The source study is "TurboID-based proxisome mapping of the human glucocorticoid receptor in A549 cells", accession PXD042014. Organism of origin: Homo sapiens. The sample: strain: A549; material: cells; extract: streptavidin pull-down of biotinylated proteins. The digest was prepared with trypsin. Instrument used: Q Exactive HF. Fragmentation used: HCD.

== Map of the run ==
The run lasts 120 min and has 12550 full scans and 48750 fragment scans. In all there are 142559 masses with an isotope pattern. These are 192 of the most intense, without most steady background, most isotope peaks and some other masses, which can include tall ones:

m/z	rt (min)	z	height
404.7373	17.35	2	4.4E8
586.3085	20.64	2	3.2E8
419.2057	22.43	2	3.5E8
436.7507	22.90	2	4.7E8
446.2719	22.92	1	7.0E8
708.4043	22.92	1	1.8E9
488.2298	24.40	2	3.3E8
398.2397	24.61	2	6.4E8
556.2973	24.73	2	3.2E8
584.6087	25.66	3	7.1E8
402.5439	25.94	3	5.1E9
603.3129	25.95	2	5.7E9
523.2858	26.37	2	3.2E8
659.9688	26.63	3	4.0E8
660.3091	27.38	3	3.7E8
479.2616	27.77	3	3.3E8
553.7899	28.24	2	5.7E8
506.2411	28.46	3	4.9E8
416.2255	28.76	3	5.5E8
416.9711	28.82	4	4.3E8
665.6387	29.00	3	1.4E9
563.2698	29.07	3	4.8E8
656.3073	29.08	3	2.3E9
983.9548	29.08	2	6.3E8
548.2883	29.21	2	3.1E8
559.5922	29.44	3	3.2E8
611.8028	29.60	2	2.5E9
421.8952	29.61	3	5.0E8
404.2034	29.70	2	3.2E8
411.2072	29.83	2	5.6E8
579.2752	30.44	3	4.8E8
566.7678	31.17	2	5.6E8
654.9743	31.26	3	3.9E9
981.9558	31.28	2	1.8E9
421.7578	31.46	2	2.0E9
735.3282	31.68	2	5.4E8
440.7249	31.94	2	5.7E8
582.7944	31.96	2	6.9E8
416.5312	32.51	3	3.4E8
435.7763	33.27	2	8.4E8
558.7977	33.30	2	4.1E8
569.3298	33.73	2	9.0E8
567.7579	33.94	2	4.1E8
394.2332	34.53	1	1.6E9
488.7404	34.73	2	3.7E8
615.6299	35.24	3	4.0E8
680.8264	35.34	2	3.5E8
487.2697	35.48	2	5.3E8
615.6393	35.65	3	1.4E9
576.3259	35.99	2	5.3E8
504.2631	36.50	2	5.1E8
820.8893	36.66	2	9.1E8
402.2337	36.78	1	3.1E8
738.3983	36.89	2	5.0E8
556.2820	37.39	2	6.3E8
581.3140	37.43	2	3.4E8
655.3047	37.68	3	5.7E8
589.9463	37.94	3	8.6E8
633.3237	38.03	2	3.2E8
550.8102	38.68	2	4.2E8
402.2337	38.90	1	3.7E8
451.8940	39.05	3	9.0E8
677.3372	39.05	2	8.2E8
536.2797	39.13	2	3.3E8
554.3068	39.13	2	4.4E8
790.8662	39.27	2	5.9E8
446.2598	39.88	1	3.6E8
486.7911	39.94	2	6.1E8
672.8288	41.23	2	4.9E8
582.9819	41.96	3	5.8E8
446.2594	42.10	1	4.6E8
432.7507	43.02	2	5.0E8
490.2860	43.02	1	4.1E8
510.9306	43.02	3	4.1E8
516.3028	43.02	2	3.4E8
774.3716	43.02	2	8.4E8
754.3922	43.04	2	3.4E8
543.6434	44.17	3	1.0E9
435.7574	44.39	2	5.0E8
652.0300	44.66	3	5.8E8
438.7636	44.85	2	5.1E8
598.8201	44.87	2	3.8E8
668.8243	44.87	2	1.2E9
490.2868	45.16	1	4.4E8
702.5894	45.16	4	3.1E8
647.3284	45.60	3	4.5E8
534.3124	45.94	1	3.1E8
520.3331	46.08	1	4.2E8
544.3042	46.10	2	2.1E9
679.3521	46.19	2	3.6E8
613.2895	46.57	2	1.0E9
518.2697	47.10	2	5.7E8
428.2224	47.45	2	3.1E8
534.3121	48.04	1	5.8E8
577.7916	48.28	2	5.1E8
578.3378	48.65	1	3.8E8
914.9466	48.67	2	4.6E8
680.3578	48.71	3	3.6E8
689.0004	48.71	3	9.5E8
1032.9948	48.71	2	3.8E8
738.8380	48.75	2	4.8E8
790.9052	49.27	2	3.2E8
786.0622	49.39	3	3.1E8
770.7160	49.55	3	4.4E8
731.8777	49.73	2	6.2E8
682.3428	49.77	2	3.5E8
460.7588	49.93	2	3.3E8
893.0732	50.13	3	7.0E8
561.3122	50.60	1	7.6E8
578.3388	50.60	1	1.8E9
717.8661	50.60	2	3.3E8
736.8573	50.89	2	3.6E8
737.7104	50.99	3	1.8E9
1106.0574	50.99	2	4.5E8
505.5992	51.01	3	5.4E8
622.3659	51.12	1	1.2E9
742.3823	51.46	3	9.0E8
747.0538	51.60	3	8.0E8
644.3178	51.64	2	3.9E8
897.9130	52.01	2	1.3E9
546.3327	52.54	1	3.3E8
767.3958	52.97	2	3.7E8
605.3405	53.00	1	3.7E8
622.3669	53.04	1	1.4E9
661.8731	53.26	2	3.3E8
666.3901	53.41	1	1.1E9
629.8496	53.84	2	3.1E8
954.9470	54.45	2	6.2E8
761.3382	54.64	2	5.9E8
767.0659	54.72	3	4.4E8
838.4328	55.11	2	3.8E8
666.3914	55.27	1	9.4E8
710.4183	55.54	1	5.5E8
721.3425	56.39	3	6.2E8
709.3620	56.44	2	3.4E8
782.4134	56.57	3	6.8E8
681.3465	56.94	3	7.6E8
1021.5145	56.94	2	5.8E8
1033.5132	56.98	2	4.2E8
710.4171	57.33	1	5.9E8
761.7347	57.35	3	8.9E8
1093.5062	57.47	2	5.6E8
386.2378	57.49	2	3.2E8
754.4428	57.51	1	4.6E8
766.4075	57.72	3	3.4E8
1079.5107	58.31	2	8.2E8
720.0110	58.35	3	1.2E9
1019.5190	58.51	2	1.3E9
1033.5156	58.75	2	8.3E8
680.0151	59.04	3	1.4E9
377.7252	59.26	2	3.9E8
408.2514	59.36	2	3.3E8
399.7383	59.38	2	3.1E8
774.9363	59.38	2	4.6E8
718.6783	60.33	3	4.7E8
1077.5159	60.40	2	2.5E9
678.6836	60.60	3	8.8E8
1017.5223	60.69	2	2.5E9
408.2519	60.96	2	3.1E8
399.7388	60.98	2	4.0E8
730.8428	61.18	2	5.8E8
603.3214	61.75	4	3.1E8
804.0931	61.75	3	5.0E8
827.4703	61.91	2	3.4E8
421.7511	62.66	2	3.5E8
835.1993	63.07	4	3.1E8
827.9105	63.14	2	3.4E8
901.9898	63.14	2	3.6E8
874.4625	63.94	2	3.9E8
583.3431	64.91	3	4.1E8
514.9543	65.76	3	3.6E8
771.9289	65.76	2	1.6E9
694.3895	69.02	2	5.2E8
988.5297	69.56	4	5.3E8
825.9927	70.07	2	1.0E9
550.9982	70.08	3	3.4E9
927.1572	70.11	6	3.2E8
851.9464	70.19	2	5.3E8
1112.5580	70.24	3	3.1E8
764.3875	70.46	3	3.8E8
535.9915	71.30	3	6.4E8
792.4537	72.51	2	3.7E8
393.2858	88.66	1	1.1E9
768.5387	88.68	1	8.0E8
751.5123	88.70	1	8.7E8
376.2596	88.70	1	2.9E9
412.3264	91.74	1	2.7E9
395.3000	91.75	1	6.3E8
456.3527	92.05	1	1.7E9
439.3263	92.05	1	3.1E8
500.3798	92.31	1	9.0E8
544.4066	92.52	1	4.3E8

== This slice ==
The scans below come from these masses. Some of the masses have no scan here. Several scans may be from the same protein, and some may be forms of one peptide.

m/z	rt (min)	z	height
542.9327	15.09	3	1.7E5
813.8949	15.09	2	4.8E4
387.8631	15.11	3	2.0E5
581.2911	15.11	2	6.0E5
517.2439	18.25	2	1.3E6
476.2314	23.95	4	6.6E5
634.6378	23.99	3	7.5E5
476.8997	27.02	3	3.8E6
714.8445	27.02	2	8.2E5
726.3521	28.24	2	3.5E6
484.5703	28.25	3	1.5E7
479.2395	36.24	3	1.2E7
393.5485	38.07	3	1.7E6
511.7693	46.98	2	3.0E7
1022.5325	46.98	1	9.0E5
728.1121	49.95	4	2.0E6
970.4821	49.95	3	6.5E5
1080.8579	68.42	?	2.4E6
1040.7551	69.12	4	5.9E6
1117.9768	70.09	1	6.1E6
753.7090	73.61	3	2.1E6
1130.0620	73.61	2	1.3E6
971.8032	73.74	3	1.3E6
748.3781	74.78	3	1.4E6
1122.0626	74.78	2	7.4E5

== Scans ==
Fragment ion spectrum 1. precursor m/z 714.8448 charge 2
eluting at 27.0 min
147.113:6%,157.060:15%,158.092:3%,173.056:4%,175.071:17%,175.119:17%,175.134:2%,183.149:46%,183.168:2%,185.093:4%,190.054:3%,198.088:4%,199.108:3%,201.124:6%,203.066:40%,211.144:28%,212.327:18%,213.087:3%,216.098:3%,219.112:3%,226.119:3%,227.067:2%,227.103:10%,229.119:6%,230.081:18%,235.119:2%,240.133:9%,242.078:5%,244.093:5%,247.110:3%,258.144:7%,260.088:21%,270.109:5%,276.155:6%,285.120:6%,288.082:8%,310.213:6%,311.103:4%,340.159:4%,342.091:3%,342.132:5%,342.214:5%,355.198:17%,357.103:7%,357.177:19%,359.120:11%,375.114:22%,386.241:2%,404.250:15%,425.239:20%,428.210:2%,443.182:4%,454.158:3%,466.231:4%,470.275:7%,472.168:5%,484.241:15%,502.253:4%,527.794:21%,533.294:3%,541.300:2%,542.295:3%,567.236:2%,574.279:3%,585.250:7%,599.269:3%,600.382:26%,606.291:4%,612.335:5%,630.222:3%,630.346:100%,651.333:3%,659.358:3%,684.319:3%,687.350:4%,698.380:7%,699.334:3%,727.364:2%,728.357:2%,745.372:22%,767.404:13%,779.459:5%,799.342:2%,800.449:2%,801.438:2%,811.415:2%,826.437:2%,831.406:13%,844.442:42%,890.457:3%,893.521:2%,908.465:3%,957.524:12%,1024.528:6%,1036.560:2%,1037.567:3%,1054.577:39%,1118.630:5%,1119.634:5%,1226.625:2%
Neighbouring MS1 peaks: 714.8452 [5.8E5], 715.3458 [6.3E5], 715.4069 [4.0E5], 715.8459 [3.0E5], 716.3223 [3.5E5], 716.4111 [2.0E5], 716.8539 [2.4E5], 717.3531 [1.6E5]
Marked peaks: 147.11 y1+ +K | 276.16 y2+ +E | 404.25 y3+ +K | 533.29 y4+ +E | 630.35 y5+ +P | 745.37 y6+ +D | 844.44 y7+ +V | 957.52 y8+ +I | 1054.58 y9+ +P | 527.79 y9++ | 1226.63 y11+ +GD | 203.07 b2+ +SD | 260.09 b3+ +G | 375.11 b4+ +D | 472.17 b5+ +P | 585.25 b6+ +I | 684.32 b7+ +V | 799.34 b8+ +D | 258.14 y2-H2O+ | 386.24 y3-H2O+ | 612.34 y5-H2O+ | 727.36 y6-H2O+ | 826.44 y7-H2O+ | 1036.56 y9-H2O+ | 242.08 b3-H2O+ | 357.10 b4-H2O+ | 454.16 b5-H2O+ | 567.24 b6-H2O+ | 175.07 a2+ | 173.06 DG internal | 183.15 PI-CO internal | 185.09 DP-CO internal | 199.11 PE-CO internal | 211.14 PI internal | 213.09 DP internal | 227.10 PE internal | 270.11 GDP internal | 288.08 DGD internal | 310.21 PIV internal | 342.13 DPE internal | 355.20 PEK internal | 425.24 DPIV internal | 484.24 PEKE internal | 651.33 PIVDPE internal
Proposed sequence: SDGDPIVDPEKEK, secure, 99%
From: SWI/SNF complex subunit SMARCC2 (SMARCC2, Q8TAQ2)

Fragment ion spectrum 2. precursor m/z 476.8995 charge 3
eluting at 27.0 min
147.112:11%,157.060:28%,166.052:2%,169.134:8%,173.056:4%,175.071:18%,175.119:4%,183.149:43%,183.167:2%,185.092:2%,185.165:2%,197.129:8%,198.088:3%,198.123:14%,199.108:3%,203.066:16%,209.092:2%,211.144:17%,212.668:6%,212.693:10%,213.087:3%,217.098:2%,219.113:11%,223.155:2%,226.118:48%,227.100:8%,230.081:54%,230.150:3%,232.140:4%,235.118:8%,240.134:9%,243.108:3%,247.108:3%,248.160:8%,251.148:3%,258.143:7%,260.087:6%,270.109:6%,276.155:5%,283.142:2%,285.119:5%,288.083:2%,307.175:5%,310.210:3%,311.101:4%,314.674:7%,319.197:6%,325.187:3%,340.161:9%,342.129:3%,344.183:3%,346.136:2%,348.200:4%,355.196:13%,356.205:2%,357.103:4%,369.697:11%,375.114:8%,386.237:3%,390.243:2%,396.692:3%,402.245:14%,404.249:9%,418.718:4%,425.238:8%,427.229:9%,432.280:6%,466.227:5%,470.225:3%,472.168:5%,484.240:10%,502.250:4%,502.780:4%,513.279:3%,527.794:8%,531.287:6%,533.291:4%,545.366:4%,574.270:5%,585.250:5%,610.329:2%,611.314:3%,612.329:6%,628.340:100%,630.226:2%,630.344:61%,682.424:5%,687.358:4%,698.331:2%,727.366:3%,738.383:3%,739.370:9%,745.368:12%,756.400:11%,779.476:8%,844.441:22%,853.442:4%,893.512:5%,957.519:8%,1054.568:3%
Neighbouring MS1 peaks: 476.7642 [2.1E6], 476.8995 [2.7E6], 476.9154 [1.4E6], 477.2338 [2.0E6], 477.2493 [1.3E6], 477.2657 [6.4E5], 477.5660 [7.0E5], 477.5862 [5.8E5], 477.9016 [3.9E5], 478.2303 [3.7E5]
Same neutral mass as scan 1, at another charge and at about the same time. Recurring here: that scan's y3+, y4+, y5+, y6+, y7+, y8+, y9+ and y9++.
Marked peaks: 147.11 y1+ +K | 276.16 y2+ +E | 404.25 y3+ +K | 533.29 y4+ +E | 630.34 y5+ +P | 745.37 y6+ +D | 844.44 y7+ +V | 957.52 y8+ +I | 1054.57 y9+ +P | 527.79 y9++ | 203.07 b2+ +SD | 260.09 b3+ +G | 375.11 b4+ +D | 472.17 b5+ +P | 585.25 b6+ +I | 258.14 y2-H2O+ | 386.24 y3-H2O+ | 612.33 y5-H2O+ | 727.37 y6-H2O+ | 357.10 b4-H2O+ | 175.07 a2+ | 270.11 GDP internal | 288.08 DGD internal | 310.21 PIV internal | 342.13 DPE internal | 355.20 PEK internal | 425.24 DPIV internal | 470.23 DPEK internal | 484.24 PEKE internal
Proposed sequence: SDGDPIVDPEKEK, secure, 99%
From: SWI/SNF complex subunit SMARCC2 (SMARCC2, Q8TAQ2)

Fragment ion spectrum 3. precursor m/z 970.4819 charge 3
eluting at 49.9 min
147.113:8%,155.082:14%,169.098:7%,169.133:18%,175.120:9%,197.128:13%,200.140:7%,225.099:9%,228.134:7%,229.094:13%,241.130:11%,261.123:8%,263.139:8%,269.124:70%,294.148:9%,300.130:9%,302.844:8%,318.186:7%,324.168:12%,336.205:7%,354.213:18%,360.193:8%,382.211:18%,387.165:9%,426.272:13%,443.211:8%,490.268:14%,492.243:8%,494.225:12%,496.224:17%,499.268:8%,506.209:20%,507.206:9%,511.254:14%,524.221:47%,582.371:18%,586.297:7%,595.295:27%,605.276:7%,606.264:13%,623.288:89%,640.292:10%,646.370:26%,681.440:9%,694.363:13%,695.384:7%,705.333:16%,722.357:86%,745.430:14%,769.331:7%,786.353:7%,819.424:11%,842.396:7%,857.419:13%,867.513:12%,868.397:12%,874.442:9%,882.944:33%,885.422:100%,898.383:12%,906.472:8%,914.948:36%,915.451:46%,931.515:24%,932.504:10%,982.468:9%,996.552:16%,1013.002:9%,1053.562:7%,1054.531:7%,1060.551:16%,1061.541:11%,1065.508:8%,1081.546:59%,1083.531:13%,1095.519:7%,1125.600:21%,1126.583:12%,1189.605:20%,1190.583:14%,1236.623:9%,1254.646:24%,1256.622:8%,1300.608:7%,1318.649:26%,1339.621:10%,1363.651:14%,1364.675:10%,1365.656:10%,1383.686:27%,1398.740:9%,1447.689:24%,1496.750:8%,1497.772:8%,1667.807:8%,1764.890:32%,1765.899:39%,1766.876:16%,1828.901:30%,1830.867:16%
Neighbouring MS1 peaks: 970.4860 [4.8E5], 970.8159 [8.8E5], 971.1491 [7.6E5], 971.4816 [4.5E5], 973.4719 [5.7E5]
Marked peaks: 147.11 y1+ +K | 294.15 y2+ +M[+15.9949] | 490.27 y4+ +PV | 646.37 y5+ +R | 745.43 y6+ +V | 931.52 y7+ +W | 1060.55 y8+ +E | 1189.61 y9+ +E | 595.30 y9++ | 1318.65 y10+ +E | 1447.69 y11+ +E | 1828.90 y15+ | 914.95 y15++ | 1013.00 y17++ +PV | 229.09 b2+ +NN | 300.13 b3+ +A | 387.17 b4+ +S | 524.22 b5+ +H | 623.29 b6+ +V | 722.36 b7+ +V | 885.42 b8+ +Y | 443.21 b8++ | 982.47 b9+ +P | 1081.55 b10+ +V | 426.27 y4-CH4SO+ | 582.37 y5-CH4SO+ | 681.44 y6-CH4SO+ | 867.51 y7-CH4SO+ | 1125.60 y9-CH4SO+ | 586.30 y9-H2O++ | 1254.65 y10-CH4SO+ | 1383.69 y11-CH4SO+ | 857.42 y14-H2O++ | 1764.89 y15-CH4SO+ | 882.94 y15-CH4SO++ | 506.21 b5-H2O+ | 605.28 b6-H2O+ | 606.26 b6-NH3+ | 705.33 b7-NH3+ | 868.40 b8-NH3+ | 496.22 a5+ | 694.36 a7+ | 155.08 PG internal | 169.13 PV-CO internal | 197.13 PV internal | 200.14 NL-CO internal | 225.10 SH internal | 228.13 NL internal | 261.12 YP internal | 263.14 VY internal | 269.12 PGN internal | 324.17 SHV internal | 336.21 HVV internal | 360.19 VYP internal | 382.21 PGNL internal | 499.27 HVVY internal | 511.25 PGNLE internal | 640.29 PGNLEE internal | 915.45 y15++ M+1 | 1765.90 y15-CH4SO+ M+1
Proposed sequence: NNASHVVYPVPGNLEEEEWVRPVM[+15.9949]K, secure, 99%
From: SWI/SNF complex subunit SMARCC2 (SMARCC2, Q8TAQ2)

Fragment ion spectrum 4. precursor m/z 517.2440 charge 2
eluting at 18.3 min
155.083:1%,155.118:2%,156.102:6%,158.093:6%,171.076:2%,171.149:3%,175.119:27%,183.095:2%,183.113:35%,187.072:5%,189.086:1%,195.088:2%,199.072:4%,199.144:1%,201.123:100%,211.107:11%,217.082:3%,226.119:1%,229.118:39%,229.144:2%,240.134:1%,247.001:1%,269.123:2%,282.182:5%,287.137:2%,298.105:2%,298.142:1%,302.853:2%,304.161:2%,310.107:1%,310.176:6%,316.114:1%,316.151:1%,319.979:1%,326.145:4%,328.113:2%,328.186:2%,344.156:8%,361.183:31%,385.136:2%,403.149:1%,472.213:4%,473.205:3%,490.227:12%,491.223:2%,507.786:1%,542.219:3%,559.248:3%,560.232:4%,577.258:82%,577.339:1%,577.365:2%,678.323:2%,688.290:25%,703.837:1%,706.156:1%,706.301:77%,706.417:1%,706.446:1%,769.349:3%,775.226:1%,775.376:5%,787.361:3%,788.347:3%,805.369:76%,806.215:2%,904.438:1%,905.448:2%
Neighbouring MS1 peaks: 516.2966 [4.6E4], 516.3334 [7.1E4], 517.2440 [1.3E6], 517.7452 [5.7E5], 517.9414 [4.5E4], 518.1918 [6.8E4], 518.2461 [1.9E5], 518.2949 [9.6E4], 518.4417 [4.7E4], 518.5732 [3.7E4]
Marked peaks: 175.12 y1+ +R | 304.16 y2+ +E | 361.18 y3+ +G | 490.23 y4+ +E | 577.26 y5+ +S | 706.30 y6+ +E | 805.37 y7+ +V | 904.44 y8+ +V | 229.12 b2+ +EV | 328.19 b3+ +V | 158.09 y1-NH3+ | 287.14 y2-NH3+ | 344.16 y3-NH3+ | 472.21 y4-H2O+ | 559.25 y5-H2O+ | 560.23 y5-NH3+ | 688.29 y6-H2O+ | 787.36 y7-H2O+ | 788.35 y7-NH3+ | 211.11 b2-H2O+ | 310.18 b3-H2O+ | 201.12 a2+ | 171.15 VV-CO internal | 187.07 EG internal | 189.09 ES-CO internal | 199.07 ES-H2O internal | 199.14 VV internal | 217.08 ES internal | 298.11 EGE-H2O internal | 298.14 VES-H2O internal | 316.11 EGE internal | 316.15 VES internal | 403.15 ESEG internal
Proposed sequence: EVVESEGER, secure, 99%
From: SWI/SNF complex subunit SMARCC2 (SMARCC2, Q8TAQ2)

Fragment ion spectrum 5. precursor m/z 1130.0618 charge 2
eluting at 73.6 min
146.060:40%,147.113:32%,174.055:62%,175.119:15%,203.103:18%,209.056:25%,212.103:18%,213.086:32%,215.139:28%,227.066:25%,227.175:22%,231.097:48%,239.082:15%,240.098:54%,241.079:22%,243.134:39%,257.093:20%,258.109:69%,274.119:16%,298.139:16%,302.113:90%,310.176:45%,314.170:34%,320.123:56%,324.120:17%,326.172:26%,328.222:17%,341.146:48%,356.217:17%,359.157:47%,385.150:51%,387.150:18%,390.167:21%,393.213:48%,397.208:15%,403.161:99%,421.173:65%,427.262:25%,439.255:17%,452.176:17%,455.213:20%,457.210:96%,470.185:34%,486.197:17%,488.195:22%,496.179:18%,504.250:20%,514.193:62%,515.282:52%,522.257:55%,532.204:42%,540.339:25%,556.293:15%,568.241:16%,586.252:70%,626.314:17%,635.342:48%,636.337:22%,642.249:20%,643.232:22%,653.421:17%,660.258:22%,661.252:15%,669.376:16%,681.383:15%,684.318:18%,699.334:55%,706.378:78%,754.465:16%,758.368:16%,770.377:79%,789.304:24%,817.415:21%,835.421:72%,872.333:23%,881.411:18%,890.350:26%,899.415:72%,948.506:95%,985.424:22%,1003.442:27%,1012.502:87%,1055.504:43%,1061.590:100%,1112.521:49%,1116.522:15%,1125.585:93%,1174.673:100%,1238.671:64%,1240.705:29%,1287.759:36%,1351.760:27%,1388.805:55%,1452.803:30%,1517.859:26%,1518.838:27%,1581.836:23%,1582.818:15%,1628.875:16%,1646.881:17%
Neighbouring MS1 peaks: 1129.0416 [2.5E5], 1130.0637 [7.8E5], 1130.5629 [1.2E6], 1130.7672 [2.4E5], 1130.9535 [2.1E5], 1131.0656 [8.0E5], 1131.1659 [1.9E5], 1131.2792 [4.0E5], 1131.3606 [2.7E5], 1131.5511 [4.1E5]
Marked peaks: 147.11 y1+ +K | 310.18 y2+ +Y | 457.21 y3+ +M[+15.9949] | 586.25 y4+ +E | 699.33 y5+ +L | 770.38 y6+ +A | 899.42 y7+ +E | 1012.50 y8+ +L | 1125.59 y9+ +L | 1238.67 y10+ +L | 1351.76 y11+ +L | 1452.80 y12+ +T | 1581.84 y13+ +E | 320.12 b2+ +EW[+3.9949] | 421.17 b3+ +T | 393.21 y3-CH4SO+ | 522.26 y4-CH4SO+ | 568.24 y4-H2O+ | 635.34 y5-CH4SO+ | 706.38 y6-CH4SO+ | 835.42 y7-CH4SO+ | 881.41 y7-H2O+ | 948.51 y8-CH4SO+ | 1061.59 y9-CH4SO+ | 1174.67 y10-CH4SO+ | 1287.76 y11-CH4SO+ | 1388.81 y12-CH4SO+ | 302.11 b2-H2O+ | 403.16 b3-H2O+ | 532.20 b4-H2O+ | 660.26 b5-H2O+ | 661.25 b5-NH3+ | 789.30 b6-H2O+ | 890.35 b7-H2O+ | 1003.44 b8-H2O+ | 1116.52 b9-H2O+ | 314.17 LEA internal | 328.22 TLL internal | 341.15 TEQ-H2O internal | 356.22 LLE internal | 359.16 TEQ internal | 387.15 EQE internal | 390.17 LEM[+15.9949] internal | 488.20 TEQE internal
Proposed sequence: EW[+3.9949]TEQETLLLLEALEM[+15.9949]YK, probable, 90%
From: SWI/SNF complex subunit SMARCC2 (SMARCC2, Q8TAQ2) (or a close relative)

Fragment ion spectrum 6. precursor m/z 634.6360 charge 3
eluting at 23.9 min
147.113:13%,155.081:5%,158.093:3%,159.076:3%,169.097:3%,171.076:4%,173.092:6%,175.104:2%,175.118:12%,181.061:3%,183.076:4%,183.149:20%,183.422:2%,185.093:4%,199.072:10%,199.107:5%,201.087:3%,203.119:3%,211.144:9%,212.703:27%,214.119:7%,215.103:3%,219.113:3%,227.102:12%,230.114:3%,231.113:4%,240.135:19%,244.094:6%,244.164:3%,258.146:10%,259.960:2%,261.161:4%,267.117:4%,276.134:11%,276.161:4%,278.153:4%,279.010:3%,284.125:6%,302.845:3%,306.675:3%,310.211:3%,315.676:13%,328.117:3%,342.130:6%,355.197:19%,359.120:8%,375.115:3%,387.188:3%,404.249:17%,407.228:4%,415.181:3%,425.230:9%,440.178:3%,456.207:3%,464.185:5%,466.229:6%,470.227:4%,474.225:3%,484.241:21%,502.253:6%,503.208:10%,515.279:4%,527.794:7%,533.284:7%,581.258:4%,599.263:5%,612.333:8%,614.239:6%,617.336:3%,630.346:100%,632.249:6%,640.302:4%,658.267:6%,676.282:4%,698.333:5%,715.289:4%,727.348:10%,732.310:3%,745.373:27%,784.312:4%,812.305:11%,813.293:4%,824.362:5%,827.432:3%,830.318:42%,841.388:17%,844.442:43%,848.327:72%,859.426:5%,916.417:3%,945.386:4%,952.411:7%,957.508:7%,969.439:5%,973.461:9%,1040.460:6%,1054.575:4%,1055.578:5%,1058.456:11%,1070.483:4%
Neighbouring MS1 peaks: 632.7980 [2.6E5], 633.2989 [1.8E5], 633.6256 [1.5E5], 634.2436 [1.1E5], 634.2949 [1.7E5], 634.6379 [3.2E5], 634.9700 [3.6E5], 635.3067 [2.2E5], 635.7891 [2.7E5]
Compared with scan 2, the neutral mass is about 473.21 Da heavier. The peaks in common include scan 2's y3+, y4+, y5+, y6+, y7+, y8+, y9+ and y9++. Shifted by that mass: scan 2's b2+ to 676.28 (b6+ here), b4+ to 848.33 (b8+ here), b5+ to 945.39 (b9+ here), b6+ to 1058.46 (b10+ here).
Marked peaks: 147.11 y1+ +K | 404.25 y3+ +KE | 533.28 y4+ +E | 630.35 y5+ +P | 315.68 y5++ | 745.37 y6+ +D | 844.44 y7+ +V | 957.51 y8+ +I | 1054.58 y9+ +P | 527.79 y9++ | 474.23 b4+ | 676.28 b6+ +SD | 848.33 b8+ +GD | 945.39 b9+ +P | 1058.46 b10+ +I | 258.15 y2-H2O+ | 515.28 y4-H2O+ | 612.33 y5-H2O+ | 306.68 y5-H2O++ | 199.07 b2-H2O+ | 328.12 b3-H2O+ | 456.21 b4-H2O+ | 658.27 b6-H2O+ | 715.29 b7-H2O+ | 830.32 b8-H2O+ | 464.19 b9-H2O++ | 1040.46 b10-H2O+ | 183.15 PI-CO internal | 199.11 PE-CO internal | 211.14 PI internal | 215.10 VD internal | 227.10 PE internal | 310.21 PIV internal | 342.13 DPE internal | 355.20 PEK internal | 375.12 SDGD internal | 387.19 EKE internal | 470.23 DPEK internal | 484.24 PEKE internal | 1055.58 y9+ M+1
Proposed sequence: ESEKSDGDPIVDPEKEK, secure, 99%
From: SWI/SNF complex subunit SMARCC2 (SMARCC2, Q8TAQ2)

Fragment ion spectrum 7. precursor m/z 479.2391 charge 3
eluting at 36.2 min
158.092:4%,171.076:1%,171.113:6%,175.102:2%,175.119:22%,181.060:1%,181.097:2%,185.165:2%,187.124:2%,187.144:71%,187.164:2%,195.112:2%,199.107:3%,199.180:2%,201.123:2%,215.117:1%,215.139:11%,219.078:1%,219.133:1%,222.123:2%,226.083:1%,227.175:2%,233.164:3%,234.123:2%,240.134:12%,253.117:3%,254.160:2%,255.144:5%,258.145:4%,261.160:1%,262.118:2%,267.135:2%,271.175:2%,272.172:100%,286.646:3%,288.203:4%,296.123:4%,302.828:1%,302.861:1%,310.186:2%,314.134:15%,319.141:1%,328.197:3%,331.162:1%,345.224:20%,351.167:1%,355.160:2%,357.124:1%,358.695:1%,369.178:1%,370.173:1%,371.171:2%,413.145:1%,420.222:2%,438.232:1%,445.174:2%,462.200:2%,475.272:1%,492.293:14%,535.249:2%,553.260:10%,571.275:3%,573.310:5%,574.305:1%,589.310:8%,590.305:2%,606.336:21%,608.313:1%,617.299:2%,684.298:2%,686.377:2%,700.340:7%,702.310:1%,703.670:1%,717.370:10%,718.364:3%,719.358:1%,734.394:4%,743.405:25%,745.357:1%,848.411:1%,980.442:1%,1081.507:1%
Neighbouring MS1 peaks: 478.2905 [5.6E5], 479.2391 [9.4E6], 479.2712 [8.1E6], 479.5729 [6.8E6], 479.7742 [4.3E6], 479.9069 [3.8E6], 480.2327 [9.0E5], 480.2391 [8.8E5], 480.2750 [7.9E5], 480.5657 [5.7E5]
Marked peaks: 175.12 y1+ +R | 288.20 y2+ +L | 345.22 y3+ +G | 492.29 y4+ +F | 606.34 y5+ +N | 734.39 y6+ +Q | 1081.51 y9+ +TDM | 258.15 b2+ +EK | 571.28 b5+ +PTD | 702.31 b6+ +M | 158.09 y1-NH3+ | 271.18 y2-NH3+ | 328.20 y3-NH3+ | 589.31 y5-NH3+ | 717.37 y6-NH3+ | 848.41 y7-NH3+ | 240.13 b2-H2O+ | 438.23 b4-H2O+ | 553.26 b5-H2O+ | 684.30 b6-H2O+ | 296.12 PTD-H2O internal | 314.13 PTD internal | 319.14 NFG internal | 445.17 PTDM internal
Proposed sequence: EKPTDMQNFGLR, secure, 99%
From: SWI/SNF complex subunit SMARCC2 (SMARCC2, Q8TAQ2)

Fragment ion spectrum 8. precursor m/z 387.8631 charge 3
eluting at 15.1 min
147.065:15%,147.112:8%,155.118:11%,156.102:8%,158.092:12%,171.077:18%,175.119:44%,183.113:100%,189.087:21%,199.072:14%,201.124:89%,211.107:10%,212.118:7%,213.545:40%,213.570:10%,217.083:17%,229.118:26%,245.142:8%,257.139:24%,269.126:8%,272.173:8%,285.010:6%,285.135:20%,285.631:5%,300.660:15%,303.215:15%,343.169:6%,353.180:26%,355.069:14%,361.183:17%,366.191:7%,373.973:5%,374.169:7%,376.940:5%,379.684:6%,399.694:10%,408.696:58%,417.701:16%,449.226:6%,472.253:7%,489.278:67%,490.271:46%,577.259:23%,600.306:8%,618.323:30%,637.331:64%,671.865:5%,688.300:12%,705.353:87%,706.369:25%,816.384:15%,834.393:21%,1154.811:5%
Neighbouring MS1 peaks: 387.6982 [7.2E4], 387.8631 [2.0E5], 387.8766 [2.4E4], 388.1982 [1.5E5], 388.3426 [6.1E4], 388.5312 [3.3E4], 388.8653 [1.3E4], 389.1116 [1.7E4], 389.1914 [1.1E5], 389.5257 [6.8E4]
Compared with scan 4, the neutral mass is about 128.09 Da heavier. The peaks in common include that scan's b2+. Moved by the same mass: scan 4's y1+ to 303.22 (y2+ here), y3+ to 489.28 (y4+ here), y4+ to 618.32 (y5+ here), y5+ to 705.35 (y6+ here), y6+ to 834.39 (y7+ here).
Marked peaks: 147.11 y1+ +K | 303.22 y2+ +R | 489.28 y4+ +GE | 245.14 y4++ | 618.32 y5+ +E | 705.35 y6+ +S | 353.18 y6++ | 834.39 y7+ +E | 417.70 y7++ | 229.12 b2+ +EV | 472.25 y4-NH3+ | 600.31 y5-H2O+ | 300.66 y5-H2O++ | 816.38 y7-H2O+ | 408.70 y7-H2O++ | 211.11 b2-H2O+ | 201.12 a2+ | 189.09 ES-CO internal | 199.07 ES-H2O internal | 217.08 ES internal
Proposed sequence: EVVESEGERK, secure, 99%
From: SWI/SNF complex subunit SMARCC2 (SMARCC2, Q8TAQ2)

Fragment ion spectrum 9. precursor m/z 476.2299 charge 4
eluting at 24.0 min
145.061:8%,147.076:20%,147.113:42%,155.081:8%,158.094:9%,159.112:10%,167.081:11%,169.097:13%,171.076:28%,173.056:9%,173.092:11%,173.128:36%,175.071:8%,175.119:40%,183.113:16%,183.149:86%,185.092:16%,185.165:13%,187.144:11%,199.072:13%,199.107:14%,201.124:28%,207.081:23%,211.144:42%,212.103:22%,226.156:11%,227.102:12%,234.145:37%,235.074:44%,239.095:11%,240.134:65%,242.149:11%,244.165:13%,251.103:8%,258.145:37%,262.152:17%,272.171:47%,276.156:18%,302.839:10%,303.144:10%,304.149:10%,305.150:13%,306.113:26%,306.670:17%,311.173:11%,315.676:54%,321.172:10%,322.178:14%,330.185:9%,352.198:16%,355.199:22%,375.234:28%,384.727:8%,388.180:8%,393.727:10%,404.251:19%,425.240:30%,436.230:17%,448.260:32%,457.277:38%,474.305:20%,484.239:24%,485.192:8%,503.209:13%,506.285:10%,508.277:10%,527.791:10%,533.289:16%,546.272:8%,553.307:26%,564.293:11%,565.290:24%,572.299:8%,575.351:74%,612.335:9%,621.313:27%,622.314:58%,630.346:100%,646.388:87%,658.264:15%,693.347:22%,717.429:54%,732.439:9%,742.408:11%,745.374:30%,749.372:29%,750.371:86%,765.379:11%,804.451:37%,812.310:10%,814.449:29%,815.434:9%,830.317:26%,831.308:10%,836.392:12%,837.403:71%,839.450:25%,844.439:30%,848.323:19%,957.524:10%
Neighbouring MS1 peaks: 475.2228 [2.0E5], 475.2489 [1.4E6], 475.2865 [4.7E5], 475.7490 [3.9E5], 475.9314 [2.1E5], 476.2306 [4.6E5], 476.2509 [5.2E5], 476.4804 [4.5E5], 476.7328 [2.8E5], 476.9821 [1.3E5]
Same neutral mass as scan 6, at another charge and at about the same time. The peaks in common include scan 6's y3+, y4+, y5+, y5++, y6+, y7+, y8+ and y9++.
Marked peaks: 147.11 y1+ +K | 276.16 y2+ +E | 404.25 y3+ +K | 533.29 y4+ +E | 630.35 y5+ +P | 315.68 y5++ | 745.37 y6+ +D | 844.44 y7+ +V | 957.52 y8+ +I | 527.79 y9++ +P | 352.20 y9+++ | 848.32 b8+ | 258.15 y2-H2O+ | 612.34 y5-H2O+ | 306.67 y5-H2O++ | 199.07 b2-H2O+ | 658.26 b6-H2O+ | 830.32 b8-H2O+ | 831.31 b8-NH3+ | 355.20 PEK internal | 388.18 KSDG internal | 425.24 DPIV internal | 484.24 PEKE internal
Proposed sequence: ESEKSDGDPIVDPEKEK, secure, 99%
From: SWI/SNF complex subunit SMARCC2 (SMARCC2, Q8TAQ2)

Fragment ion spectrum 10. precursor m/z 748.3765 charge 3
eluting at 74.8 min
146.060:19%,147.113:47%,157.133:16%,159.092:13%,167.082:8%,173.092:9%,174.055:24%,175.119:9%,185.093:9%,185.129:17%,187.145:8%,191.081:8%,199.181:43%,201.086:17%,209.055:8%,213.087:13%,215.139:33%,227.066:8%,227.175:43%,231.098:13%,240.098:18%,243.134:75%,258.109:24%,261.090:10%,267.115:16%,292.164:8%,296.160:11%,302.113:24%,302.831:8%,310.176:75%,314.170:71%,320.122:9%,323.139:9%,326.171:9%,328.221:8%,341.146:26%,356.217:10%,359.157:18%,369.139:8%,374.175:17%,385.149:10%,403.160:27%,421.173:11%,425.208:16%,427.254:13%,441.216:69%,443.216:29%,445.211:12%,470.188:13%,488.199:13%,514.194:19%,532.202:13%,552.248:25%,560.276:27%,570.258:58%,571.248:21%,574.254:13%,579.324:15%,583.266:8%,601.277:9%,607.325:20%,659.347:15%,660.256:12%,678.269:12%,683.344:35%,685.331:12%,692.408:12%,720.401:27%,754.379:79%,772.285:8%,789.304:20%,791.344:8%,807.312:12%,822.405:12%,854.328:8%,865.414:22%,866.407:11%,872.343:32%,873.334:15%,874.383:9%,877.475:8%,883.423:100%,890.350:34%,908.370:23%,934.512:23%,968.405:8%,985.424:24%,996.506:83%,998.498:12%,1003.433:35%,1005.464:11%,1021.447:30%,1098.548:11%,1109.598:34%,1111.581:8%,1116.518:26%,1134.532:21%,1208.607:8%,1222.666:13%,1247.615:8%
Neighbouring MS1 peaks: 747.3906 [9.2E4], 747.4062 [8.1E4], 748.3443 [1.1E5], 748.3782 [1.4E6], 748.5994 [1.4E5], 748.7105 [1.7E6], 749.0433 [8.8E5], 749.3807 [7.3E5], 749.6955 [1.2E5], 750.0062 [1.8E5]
Compared with scan 5, this peptide measures about 16.00 Da lighter. The peaks in common include scan 5's b2+, b3+, y1+ and y2+. Shifted by that mass: that scan's y3+ to 441.22, y4+ to 570.26, y5+ to 683.34, y6+ to 754.38, y7+ to 883.42.
Marked peaks: 147.11 y1+ +K | 310.18 y2+ +Y | 441.22 y3+ +M | 570.26 y4+ +E | 683.34 y5+ +L | 754.38 y6+ +A | 883.42 y7+ +E | 996.51 y8+ +L | 1109.60 y9+ +L | 1222.67 y10+ +L | 320.12 b2+ +EW[+3.9949] | 421.17 b3+ +T | 678.27 b5+ +EQ | 807.31 b6+ +E | 908.37 b7+ +T | 1021.45 b8+ +L | 1134.53 b9+ +L | 1247.62 b10+ +L | 292.16 y2-H2O+ | 552.25 y4-H2O+ | 865.41 y7-H2O+ | 302.11 b2-H2O+ | 403.16 b3-H2O+ | 532.20 b4-H2O+ | 660.26 b5-H2O+ | 789.30 b6-H2O+ | 890.35 b7-H2O+ | 1003.43 b8-H2O+ | 1116.52 b9-H2O+ | 157.13 AL-CO internal | 173.09 EA-CO internal | 185.13 AL internal | 187.15 TL-CO internal | 199.18 LL-CO internal | 201.09 EA internal | 213.09 TE-H2O internal | 215.14 TL internal | 227.18 LL internal | 231.10 TE internal | 240.10 EQ-H2O internal | 243.13 LE internal | 258.11 EQ internal | 261.09 EM internal | 296.16 LEA-H2O internal | 314.17 LEA internal | 328.22 TLL internal | 341.15 TEQ-H2O internal | 356.22 LLE internal | 359.16 TEQ internal | 374.18 LEM internal | 427.25 LLEA internal | 443.22 EALE internal | 445.21 ALEM internal | 488.20 TEQE internal | 159.09 immonium W
Proposed sequence: EW[+3.9949]TEQETLLLLEALEMYK, probable, 90%
From: SWI/SNF complex subunit SMARCC2 (SMARCC2, Q8TAQ2) (or a close relative)

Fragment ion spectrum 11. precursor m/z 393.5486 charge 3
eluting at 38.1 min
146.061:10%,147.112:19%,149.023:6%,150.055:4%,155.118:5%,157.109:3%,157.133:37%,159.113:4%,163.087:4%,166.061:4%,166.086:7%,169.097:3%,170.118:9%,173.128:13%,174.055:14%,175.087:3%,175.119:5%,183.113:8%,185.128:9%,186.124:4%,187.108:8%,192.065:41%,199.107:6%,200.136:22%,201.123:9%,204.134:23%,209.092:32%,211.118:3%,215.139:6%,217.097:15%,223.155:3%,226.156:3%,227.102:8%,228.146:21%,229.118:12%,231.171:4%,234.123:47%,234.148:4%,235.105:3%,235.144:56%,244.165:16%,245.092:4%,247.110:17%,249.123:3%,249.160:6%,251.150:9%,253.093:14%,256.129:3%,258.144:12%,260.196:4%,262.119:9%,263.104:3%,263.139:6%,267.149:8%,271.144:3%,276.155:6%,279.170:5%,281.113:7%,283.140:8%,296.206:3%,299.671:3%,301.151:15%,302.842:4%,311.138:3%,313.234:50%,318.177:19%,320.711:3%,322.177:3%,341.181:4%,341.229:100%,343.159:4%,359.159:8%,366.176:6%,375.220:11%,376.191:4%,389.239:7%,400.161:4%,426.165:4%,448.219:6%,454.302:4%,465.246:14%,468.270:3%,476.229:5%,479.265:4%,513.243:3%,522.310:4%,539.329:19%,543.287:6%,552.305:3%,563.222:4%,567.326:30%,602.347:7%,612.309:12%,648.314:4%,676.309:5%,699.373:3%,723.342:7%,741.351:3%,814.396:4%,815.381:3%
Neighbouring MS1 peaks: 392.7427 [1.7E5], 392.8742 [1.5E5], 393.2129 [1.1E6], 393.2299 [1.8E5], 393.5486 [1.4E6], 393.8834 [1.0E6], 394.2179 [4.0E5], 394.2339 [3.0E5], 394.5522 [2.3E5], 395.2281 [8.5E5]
Marked peaks: 147.11 y1+ +K | 204.13 y2+ +G | 318.18 y3+ +N | 465.25 y4+ +F | 612.31 y5+ +F | 741.35 y6+ +E | 228.15 b2+ +RA | 341.23 b3+ +L | 567.33 b5+ +PE | 186.12 y2-H2O+ | 187.11 y2-NH3+ | 301.15 y3-NH3+ | 448.22 y4-NH3+ | 723.34 y6-H2O+ | 211.12 b2-NH3+ | 313.23 a3+ | 539.33 a5+
Proposed sequence: RALPEFFNGK, secure, 99%
From: SWI/SNF complex subunit SMARCC2 (SMARCC2, Q8TAQ2) (or a close relative)

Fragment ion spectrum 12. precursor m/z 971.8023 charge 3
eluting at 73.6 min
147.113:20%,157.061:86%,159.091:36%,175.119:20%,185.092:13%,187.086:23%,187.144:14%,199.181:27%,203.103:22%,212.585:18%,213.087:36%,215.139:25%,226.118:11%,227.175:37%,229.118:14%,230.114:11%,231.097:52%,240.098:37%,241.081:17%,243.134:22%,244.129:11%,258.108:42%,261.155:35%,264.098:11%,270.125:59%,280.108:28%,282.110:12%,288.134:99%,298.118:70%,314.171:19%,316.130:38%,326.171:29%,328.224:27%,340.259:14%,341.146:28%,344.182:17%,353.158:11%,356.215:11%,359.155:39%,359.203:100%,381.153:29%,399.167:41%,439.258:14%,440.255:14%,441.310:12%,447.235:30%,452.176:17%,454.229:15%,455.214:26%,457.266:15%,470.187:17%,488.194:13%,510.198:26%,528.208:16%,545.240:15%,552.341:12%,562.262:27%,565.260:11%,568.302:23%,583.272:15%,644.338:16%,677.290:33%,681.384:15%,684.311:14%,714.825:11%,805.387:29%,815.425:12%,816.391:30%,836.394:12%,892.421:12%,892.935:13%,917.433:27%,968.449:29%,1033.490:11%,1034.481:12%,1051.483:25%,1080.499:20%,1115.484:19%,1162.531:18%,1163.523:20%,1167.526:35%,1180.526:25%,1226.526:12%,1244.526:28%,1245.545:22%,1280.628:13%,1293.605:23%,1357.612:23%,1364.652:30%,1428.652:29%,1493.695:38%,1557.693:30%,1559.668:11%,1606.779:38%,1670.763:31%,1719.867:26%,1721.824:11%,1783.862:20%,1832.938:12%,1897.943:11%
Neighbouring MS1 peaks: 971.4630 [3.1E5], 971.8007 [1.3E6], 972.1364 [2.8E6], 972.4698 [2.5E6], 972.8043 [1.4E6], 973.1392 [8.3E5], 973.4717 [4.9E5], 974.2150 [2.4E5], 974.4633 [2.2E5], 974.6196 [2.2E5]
Marked peaks: 147.11 y1+ +K | 261.16 y2+ +N | 447.24 y3+ +W | 562.26 y4+ +D | 677.29 y5+ +D | 805.39 y6+ +K | 968.45 y7+ +Y | 1115.48 y8+ +M[+15.9949] | 1244.53 y9+ +E | 1357.61 y10+ +L | 1428.65 y11+ +A | 714.83 y11++ | 1557.69 y12+ +E | 1670.76 y13+ +L | 1783.86 y14+ +L | 316.13 b2+ +EW | 244.13 y2-NH3+ | 545.24 y4-NH3+ | 1051.48 y8-CH4SO+ | 1180.53 y9-CH4SO+ | 1226.53 y9-H2O+ | 1293.61 y10-CH4SO+ | 1364.65 y11-CH4SO+ | 1493.70 y12-CH4SO+ | 1606.78 y13-CH4SO+ | 1719.87 y14-CH4SO+ | 1832.94 y15-CH4SO+ | 298.12 b2-H2O+ | 399.17 b3-H2O+ | 528.21 b4-H2O+ | 288.13 a2+ | 314.17 LEA internal | 326.17 ETL-H2O internal | 328.22 TLL internal | 340.26 LLL internal | 341.15 TEQ-H2O internal | 344.18 ETL internal | 359.16 TEQ internal | 441.31 TLLL internal | 457.27 ETLL internal | 159.09 immonium W
Proposed sequence: EWTEQETLLLLEALEM[+15.9949]YKDDWNK, secure, 99%
From: SWI/SNF complex subunit SMARCC2 (SMARCC2, Q8TAQ2) (or a close relative)

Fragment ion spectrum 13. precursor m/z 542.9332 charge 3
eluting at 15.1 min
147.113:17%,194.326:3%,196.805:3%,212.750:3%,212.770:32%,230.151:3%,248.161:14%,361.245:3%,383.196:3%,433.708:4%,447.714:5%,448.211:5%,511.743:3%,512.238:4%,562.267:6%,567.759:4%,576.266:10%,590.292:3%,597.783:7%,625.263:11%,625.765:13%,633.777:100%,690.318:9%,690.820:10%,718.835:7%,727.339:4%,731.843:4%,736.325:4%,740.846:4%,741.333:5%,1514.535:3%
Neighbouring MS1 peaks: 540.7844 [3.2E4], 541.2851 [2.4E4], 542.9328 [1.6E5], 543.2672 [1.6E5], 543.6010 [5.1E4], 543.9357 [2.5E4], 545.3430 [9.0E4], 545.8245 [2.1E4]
Marked peaks: 147.11 y1+ +K | 248.16 y2+ +T | 361.25 y3+ +L | 383.20 b6++ | 447.71 b7++ +E | 511.74 b8++ +Q | 576.27 b9++ +E | 633.78 b10++ +D | 690.32 b11++ +L | 740.85 b12++ +T | 230.15 y2-H2O+ | 727.34 y12-NH3++ | 567.76 b9-NH3++ | 625.26 b10-NH3++ | 731.84 b12-H2O++ | 625.77 b10-NH3++ M+1 | 690.82 b11++ M+1
Proposed sequence: RGHREEEQEDLTK, secure, 99%
From: SWI/SNF complex subunit SMARCC2 (SMARCC2, Q8TAQ2)

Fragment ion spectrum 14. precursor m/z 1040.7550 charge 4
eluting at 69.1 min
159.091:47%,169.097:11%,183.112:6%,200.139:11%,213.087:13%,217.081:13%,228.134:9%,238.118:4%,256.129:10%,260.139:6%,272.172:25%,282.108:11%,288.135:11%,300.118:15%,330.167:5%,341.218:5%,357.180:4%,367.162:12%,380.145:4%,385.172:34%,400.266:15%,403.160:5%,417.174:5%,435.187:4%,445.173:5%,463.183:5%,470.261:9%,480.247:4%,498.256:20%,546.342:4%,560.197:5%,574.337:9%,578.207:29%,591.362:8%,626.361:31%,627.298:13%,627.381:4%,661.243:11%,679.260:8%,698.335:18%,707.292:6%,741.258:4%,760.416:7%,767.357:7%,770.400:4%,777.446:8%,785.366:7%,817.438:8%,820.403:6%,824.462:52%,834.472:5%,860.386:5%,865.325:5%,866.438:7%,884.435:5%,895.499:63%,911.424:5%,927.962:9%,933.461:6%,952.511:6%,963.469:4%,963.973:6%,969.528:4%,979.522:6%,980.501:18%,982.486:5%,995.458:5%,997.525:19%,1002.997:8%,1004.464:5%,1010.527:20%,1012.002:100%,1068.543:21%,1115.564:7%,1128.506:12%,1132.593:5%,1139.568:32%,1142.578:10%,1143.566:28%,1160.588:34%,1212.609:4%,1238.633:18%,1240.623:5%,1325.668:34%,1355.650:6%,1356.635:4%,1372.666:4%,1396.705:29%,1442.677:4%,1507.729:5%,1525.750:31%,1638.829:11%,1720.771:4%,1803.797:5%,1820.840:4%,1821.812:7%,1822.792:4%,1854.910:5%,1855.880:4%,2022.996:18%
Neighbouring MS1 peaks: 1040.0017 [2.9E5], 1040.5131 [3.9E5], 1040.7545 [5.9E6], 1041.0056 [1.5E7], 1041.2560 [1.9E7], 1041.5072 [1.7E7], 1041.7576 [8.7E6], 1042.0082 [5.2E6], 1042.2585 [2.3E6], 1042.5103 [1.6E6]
Marked peaks: 272.17 y2+ +PR | 400.27 y3+ +K | 626.36 y5+ +PE | 824.46 y7+ +PT | 895.50 y8+ +A | 1010.53 y9+ +D | 1139.57 y10+ +E | 1238.63 y11+ +V | 1325.67 y12+ +S | 1396.71 y13+ +A | 1525.75 y14+ +E | 1638.83 y15+ +I | 884.44 y16++ +E | 1854.91 y17+ +S | 927.96 y17++ | 963.47 y18++ +A | 2023.00 y19+ +P | 1012.00 y19++ | 1068.54 y20++ +I | 228.13 b2+ +QV | 341.22 b3+ +L | 591.36 b5+ +LH | 777.45 b6+ +W | 997.53 b8+ +GY | 1160.59 b9+ +Y | 1372.67 b11+ +PD | 1507.73 y14-H2O+ | 1003.00 y19-H2O++ | 574.34 b5-NH3+ | 760.42 b6-NH3+ | 817.44 b7-NH3+ | 979.52 b8-H2O+ | 980.50 b8-NH3+ | 1142.58 b9-H2O+ | 1143.57 b9-NH3+ | 1240.62 b10-NH3+ | 1355.65 b11-NH3+ | 1442.68 b12-NH3+ | 1720.77 b14-NH3+ | 860.39 b14-H2O++ | 1820.84 b15-H2O+ | 1821.81 b15-NH3+ | 200.14 a2+ | 969.53 a8+ | 1132.59 a9+ | 169.10 PA internal | 213.09 PD internal | 217.08 DT internal | 238.12 PAS-H2O internal | 256.13 PAS internal | 260.14 TW-CO internal | 282.11 PDS-H2O internal | 288.14 TW internal | 300.12 PDS internal | 330.17 SEI internal | 380.15 YDT internal | 385.17 PASE internal | 403.16 DTW internal | 463.18 YPDS internal | 498.26 PASEI internal | 578.21 PDSYD internal | 627.30 PASEIE internal | 679.26 PDSYDT internal | 159.09 immonium W | 963.97 y18++ M+1
Proposed sequence: QVLLHWGYYPDSYDTWIPASEIEASVEDAPTPEKPR, secure, 99%
From: SWI/SNF complex subunit SMARCC2 (SMARCC2, Q8TAQ2)

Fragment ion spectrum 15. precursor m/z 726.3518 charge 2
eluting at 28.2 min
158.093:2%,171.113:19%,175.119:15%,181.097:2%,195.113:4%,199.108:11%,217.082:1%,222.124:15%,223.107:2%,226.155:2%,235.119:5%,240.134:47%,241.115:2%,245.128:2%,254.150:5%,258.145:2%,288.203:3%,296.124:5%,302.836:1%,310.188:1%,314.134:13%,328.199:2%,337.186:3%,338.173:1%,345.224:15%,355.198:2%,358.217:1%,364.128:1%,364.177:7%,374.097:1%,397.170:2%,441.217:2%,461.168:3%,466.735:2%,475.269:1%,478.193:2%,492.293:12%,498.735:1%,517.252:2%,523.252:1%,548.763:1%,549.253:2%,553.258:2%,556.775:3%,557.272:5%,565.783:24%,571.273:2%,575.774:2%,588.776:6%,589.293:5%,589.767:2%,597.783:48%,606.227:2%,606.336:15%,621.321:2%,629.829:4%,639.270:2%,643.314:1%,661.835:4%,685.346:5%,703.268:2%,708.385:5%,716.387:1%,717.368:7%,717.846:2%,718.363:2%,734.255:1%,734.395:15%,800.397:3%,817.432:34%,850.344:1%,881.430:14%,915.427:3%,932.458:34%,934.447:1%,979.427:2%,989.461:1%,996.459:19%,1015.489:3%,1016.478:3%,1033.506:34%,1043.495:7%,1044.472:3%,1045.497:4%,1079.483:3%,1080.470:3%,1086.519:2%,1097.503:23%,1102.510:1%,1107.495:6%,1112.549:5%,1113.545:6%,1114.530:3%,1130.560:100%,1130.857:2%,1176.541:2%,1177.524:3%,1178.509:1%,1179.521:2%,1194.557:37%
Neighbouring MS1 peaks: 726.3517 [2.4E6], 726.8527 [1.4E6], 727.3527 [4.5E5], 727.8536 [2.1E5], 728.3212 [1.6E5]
Against scan 7, the neutral mass is about 15.99 Da heavier. The peaks in common include that scan's b2+, b5+, y1+, y2+, y3+, y4+, y5+ and y6+. Shifted by that mass: scan 7's y9+ to 1097.50.
Marked peaks: 175.12 y1+ +R | 288.20 y2+ +L | 345.22 y3+ +G | 492.29 y4+ +F | 606.34 y5+ +N | 734.40 y6+ +Q | 881.43 y7+ +M[+15.9949] | 441.22 y7++ | 996.46 y8+ +D | 498.74 y8++ | 1097.50 y9+ +T | 549.25 y9++ | 1194.56 y10+ +P | 597.78 y10++ | 661.84 y11++ +K | 258.15 b2+ +EK | 355.20 b3+ +P | 571.27 b5+ +TD | 158.09 y1-NH3+ | 328.20 y3-NH3+ | 475.27 y4-NH3+ | 717.37 y6-NH3+ | 817.43 y7-CH4SO+ | 932.46 y8-CH4SO+ | 979.43 y8-NH3+ | 466.74 y8-CH4SO++ | 1033.51 y9-CH4SO+ | 1080.47 y9-NH3+ | 1130.56 y10-CH4SO+ | 1176.54 y10-H2O+ | 1177.52 y10-NH3+ | 565.78 y10-CH4SO++ | 588.78 y10-H2O++ | 629.83 y11-CH4SO++ | 240.13 b2-H2O+ | 241.12 b2-NH3+ | 337.19 b3-H2O+ | 338.17 b3-NH3+ | 553.26 b5-H2O+ | 171.11 GL internal | 181.10 PT-H2O internal | 199.11 PT internal | 217.08 TD internal | 226.16 KP internal | 296.12 PTD-H2O internal | 314.13 PTD internal | 461.17 PTDM[+15.9949] internal | 703.27 PTDM[+15.9949]QN internal
Proposed sequence: EKPTDM[+15.9949]QNFGLR, secure, 99%
From: SWI/SNF complex subunit SMARCC2 (SMARCC2, Q8TAQ2)

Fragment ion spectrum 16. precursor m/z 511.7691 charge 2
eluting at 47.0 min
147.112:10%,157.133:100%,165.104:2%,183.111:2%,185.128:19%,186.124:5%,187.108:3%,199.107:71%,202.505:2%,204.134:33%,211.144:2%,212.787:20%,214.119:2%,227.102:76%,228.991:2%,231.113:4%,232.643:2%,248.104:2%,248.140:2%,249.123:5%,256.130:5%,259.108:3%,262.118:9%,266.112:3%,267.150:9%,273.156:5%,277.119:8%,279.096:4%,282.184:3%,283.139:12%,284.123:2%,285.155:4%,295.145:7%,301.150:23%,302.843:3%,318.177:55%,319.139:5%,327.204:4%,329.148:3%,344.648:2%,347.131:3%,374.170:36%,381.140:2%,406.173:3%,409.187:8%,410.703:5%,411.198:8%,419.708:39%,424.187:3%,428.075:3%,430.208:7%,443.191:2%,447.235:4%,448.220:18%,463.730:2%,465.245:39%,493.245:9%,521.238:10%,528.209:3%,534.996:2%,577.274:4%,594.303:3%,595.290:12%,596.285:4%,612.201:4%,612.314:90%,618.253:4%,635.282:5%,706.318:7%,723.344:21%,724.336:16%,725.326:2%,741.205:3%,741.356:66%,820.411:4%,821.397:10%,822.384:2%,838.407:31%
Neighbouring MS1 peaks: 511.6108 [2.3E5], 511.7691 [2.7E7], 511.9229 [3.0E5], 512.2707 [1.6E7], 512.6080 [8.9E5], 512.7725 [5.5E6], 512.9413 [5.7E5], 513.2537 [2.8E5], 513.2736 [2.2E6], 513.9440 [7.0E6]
Relative to scan 11, the neutral mass is about 156.10 Da lighter. Recurring here: that scan's y1+, y2+, y3+, y4+, y5+ and y6+. Moved by the same mass: scan 11's b3+ to 185.13 (b2+ here).
Marked peaks: 147.11 y1+ +K | 204.13 y2+ +G | 318.18 y3+ +N | 465.25 y4+ +F | 612.31 y5+ +F | 741.36 y6+ +E | 838.41 y7+ +P | 419.71 y7++ | 185.13 b2+ +AL | 282.18 b3+ +P | 186.12 y2-H2O+ | 187.11 y2-NH3+ | 301.15 y3-NH3+ | 447.24 y4-H2O+ | 448.22 y4-NH3+ | 595.29 y5-NH3+ | 723.34 y6-H2O+ | 724.34 y6-NH3+ | 410.70 y7-H2O++ | 411.20 y7-NH3++ | 157.13 a2+ | 199.11 PE-CO internal | 211.14 LP internal | 227.10 PE internal | 249.12 EF-CO internal | 259.11 EF-H2O internal | 262.12 FN internal | 267.15 FF-CO internal | 277.12 EF internal | 295.15 FF internal | 319.14 FNG internal | 374.17 PEF internal | 406.17 EFF-H2O internal | 409.19 FFN internal | 424.19 EFF internal | 521.24 PEFF internal | 635.28 PEFFN internal
Proposed sequence: ALPEFFNGK, secure, 99%
From: SWI/SNF complex subunit SMARCC2 (SMARCC2, Q8TAQ2) (or a close relative)

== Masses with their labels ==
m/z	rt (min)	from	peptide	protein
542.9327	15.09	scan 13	RGHREEEQEDLTK	SMARCC2
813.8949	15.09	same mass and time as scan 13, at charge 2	RGHREEEQEDLTK	SMARCC2
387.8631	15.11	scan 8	EVVESEGERK	SMARCC2
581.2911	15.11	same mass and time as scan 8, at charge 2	EVVESEGERK	SMARCC2
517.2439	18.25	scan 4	EVVESEGER	SMARCC2
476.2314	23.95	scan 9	ESEKSDGDPIVDPEKEK	SMARCC2
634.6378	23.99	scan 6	ESEKSDGDPIVDPEKEK	SMARCC2
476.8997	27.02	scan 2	SDGDPIVDPEKEK	SMARCC2
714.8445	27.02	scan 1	SDGDPIVDPEKEK	SMARCC2
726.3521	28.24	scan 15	EKPTDM[+15.9949]QNFGLR	SMARCC2
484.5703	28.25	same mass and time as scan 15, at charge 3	EKPTDM[+15.9949]QNFGLR	SMARCC2
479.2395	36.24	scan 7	EKPTDMQNFGLR	SMARCC2
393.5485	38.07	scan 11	RALPEFFNGK	SMARCC2 (or a close relative)
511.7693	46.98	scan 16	ALPEFFNGK	SMARCC2 (or a close relative)
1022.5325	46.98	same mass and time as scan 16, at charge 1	ALPEFFNGK	SMARCC2 (or a close relative)
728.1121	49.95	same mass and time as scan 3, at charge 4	NNASHVVYPVPGNLEEEEWVRPVM[+15.9949]K	SMARCC2
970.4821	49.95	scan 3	NNASHVVYPVPGNLEEEEWVRPVM[+15.9949]K	SMARCC2
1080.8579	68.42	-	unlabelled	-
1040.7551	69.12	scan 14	QVLLHWGYYPDSYDTWIPASEIEASVEDAPTPEKPR	SMARCC2
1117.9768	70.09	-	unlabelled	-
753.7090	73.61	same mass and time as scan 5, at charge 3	EW[+3.9949]TEQETLLLLEALEM[+15.9949]YK	SMARCC2 (or a close relative)
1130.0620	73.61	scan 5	EW[+3.9949]TEQETLLLLEALEM[+15.9949]YK	SMARCC2 (or a close relative)
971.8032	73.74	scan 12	EWTEQETLLLLEALEM[+15.9949]YKDDWNK	SMARCC2 (or a close relative)
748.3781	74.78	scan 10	EW[+3.9949]TEQETLLLLEALEMYK	SMARCC2 (or a close relative)
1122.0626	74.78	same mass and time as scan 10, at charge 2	EW[+3.9949]TEQETLLLLEALEMYK	SMARCC2 (or a close relative)

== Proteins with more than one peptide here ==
- Scans 1, 2, 3, 4, 5, 6, 7, 8, 9, 10, 11, 12, 13, 14, 15 and 16: 12 peptides of SWI/SNF complex subunit SMARCC2 (SMARCC2, Q8TAQ2). These scans cover residues 172-196, 200-235, 329-341, 444-453, 567-578, 600-622, 809-825 and 837-846 of its 1214 residues. 4 of the peptides could also come from a close relative.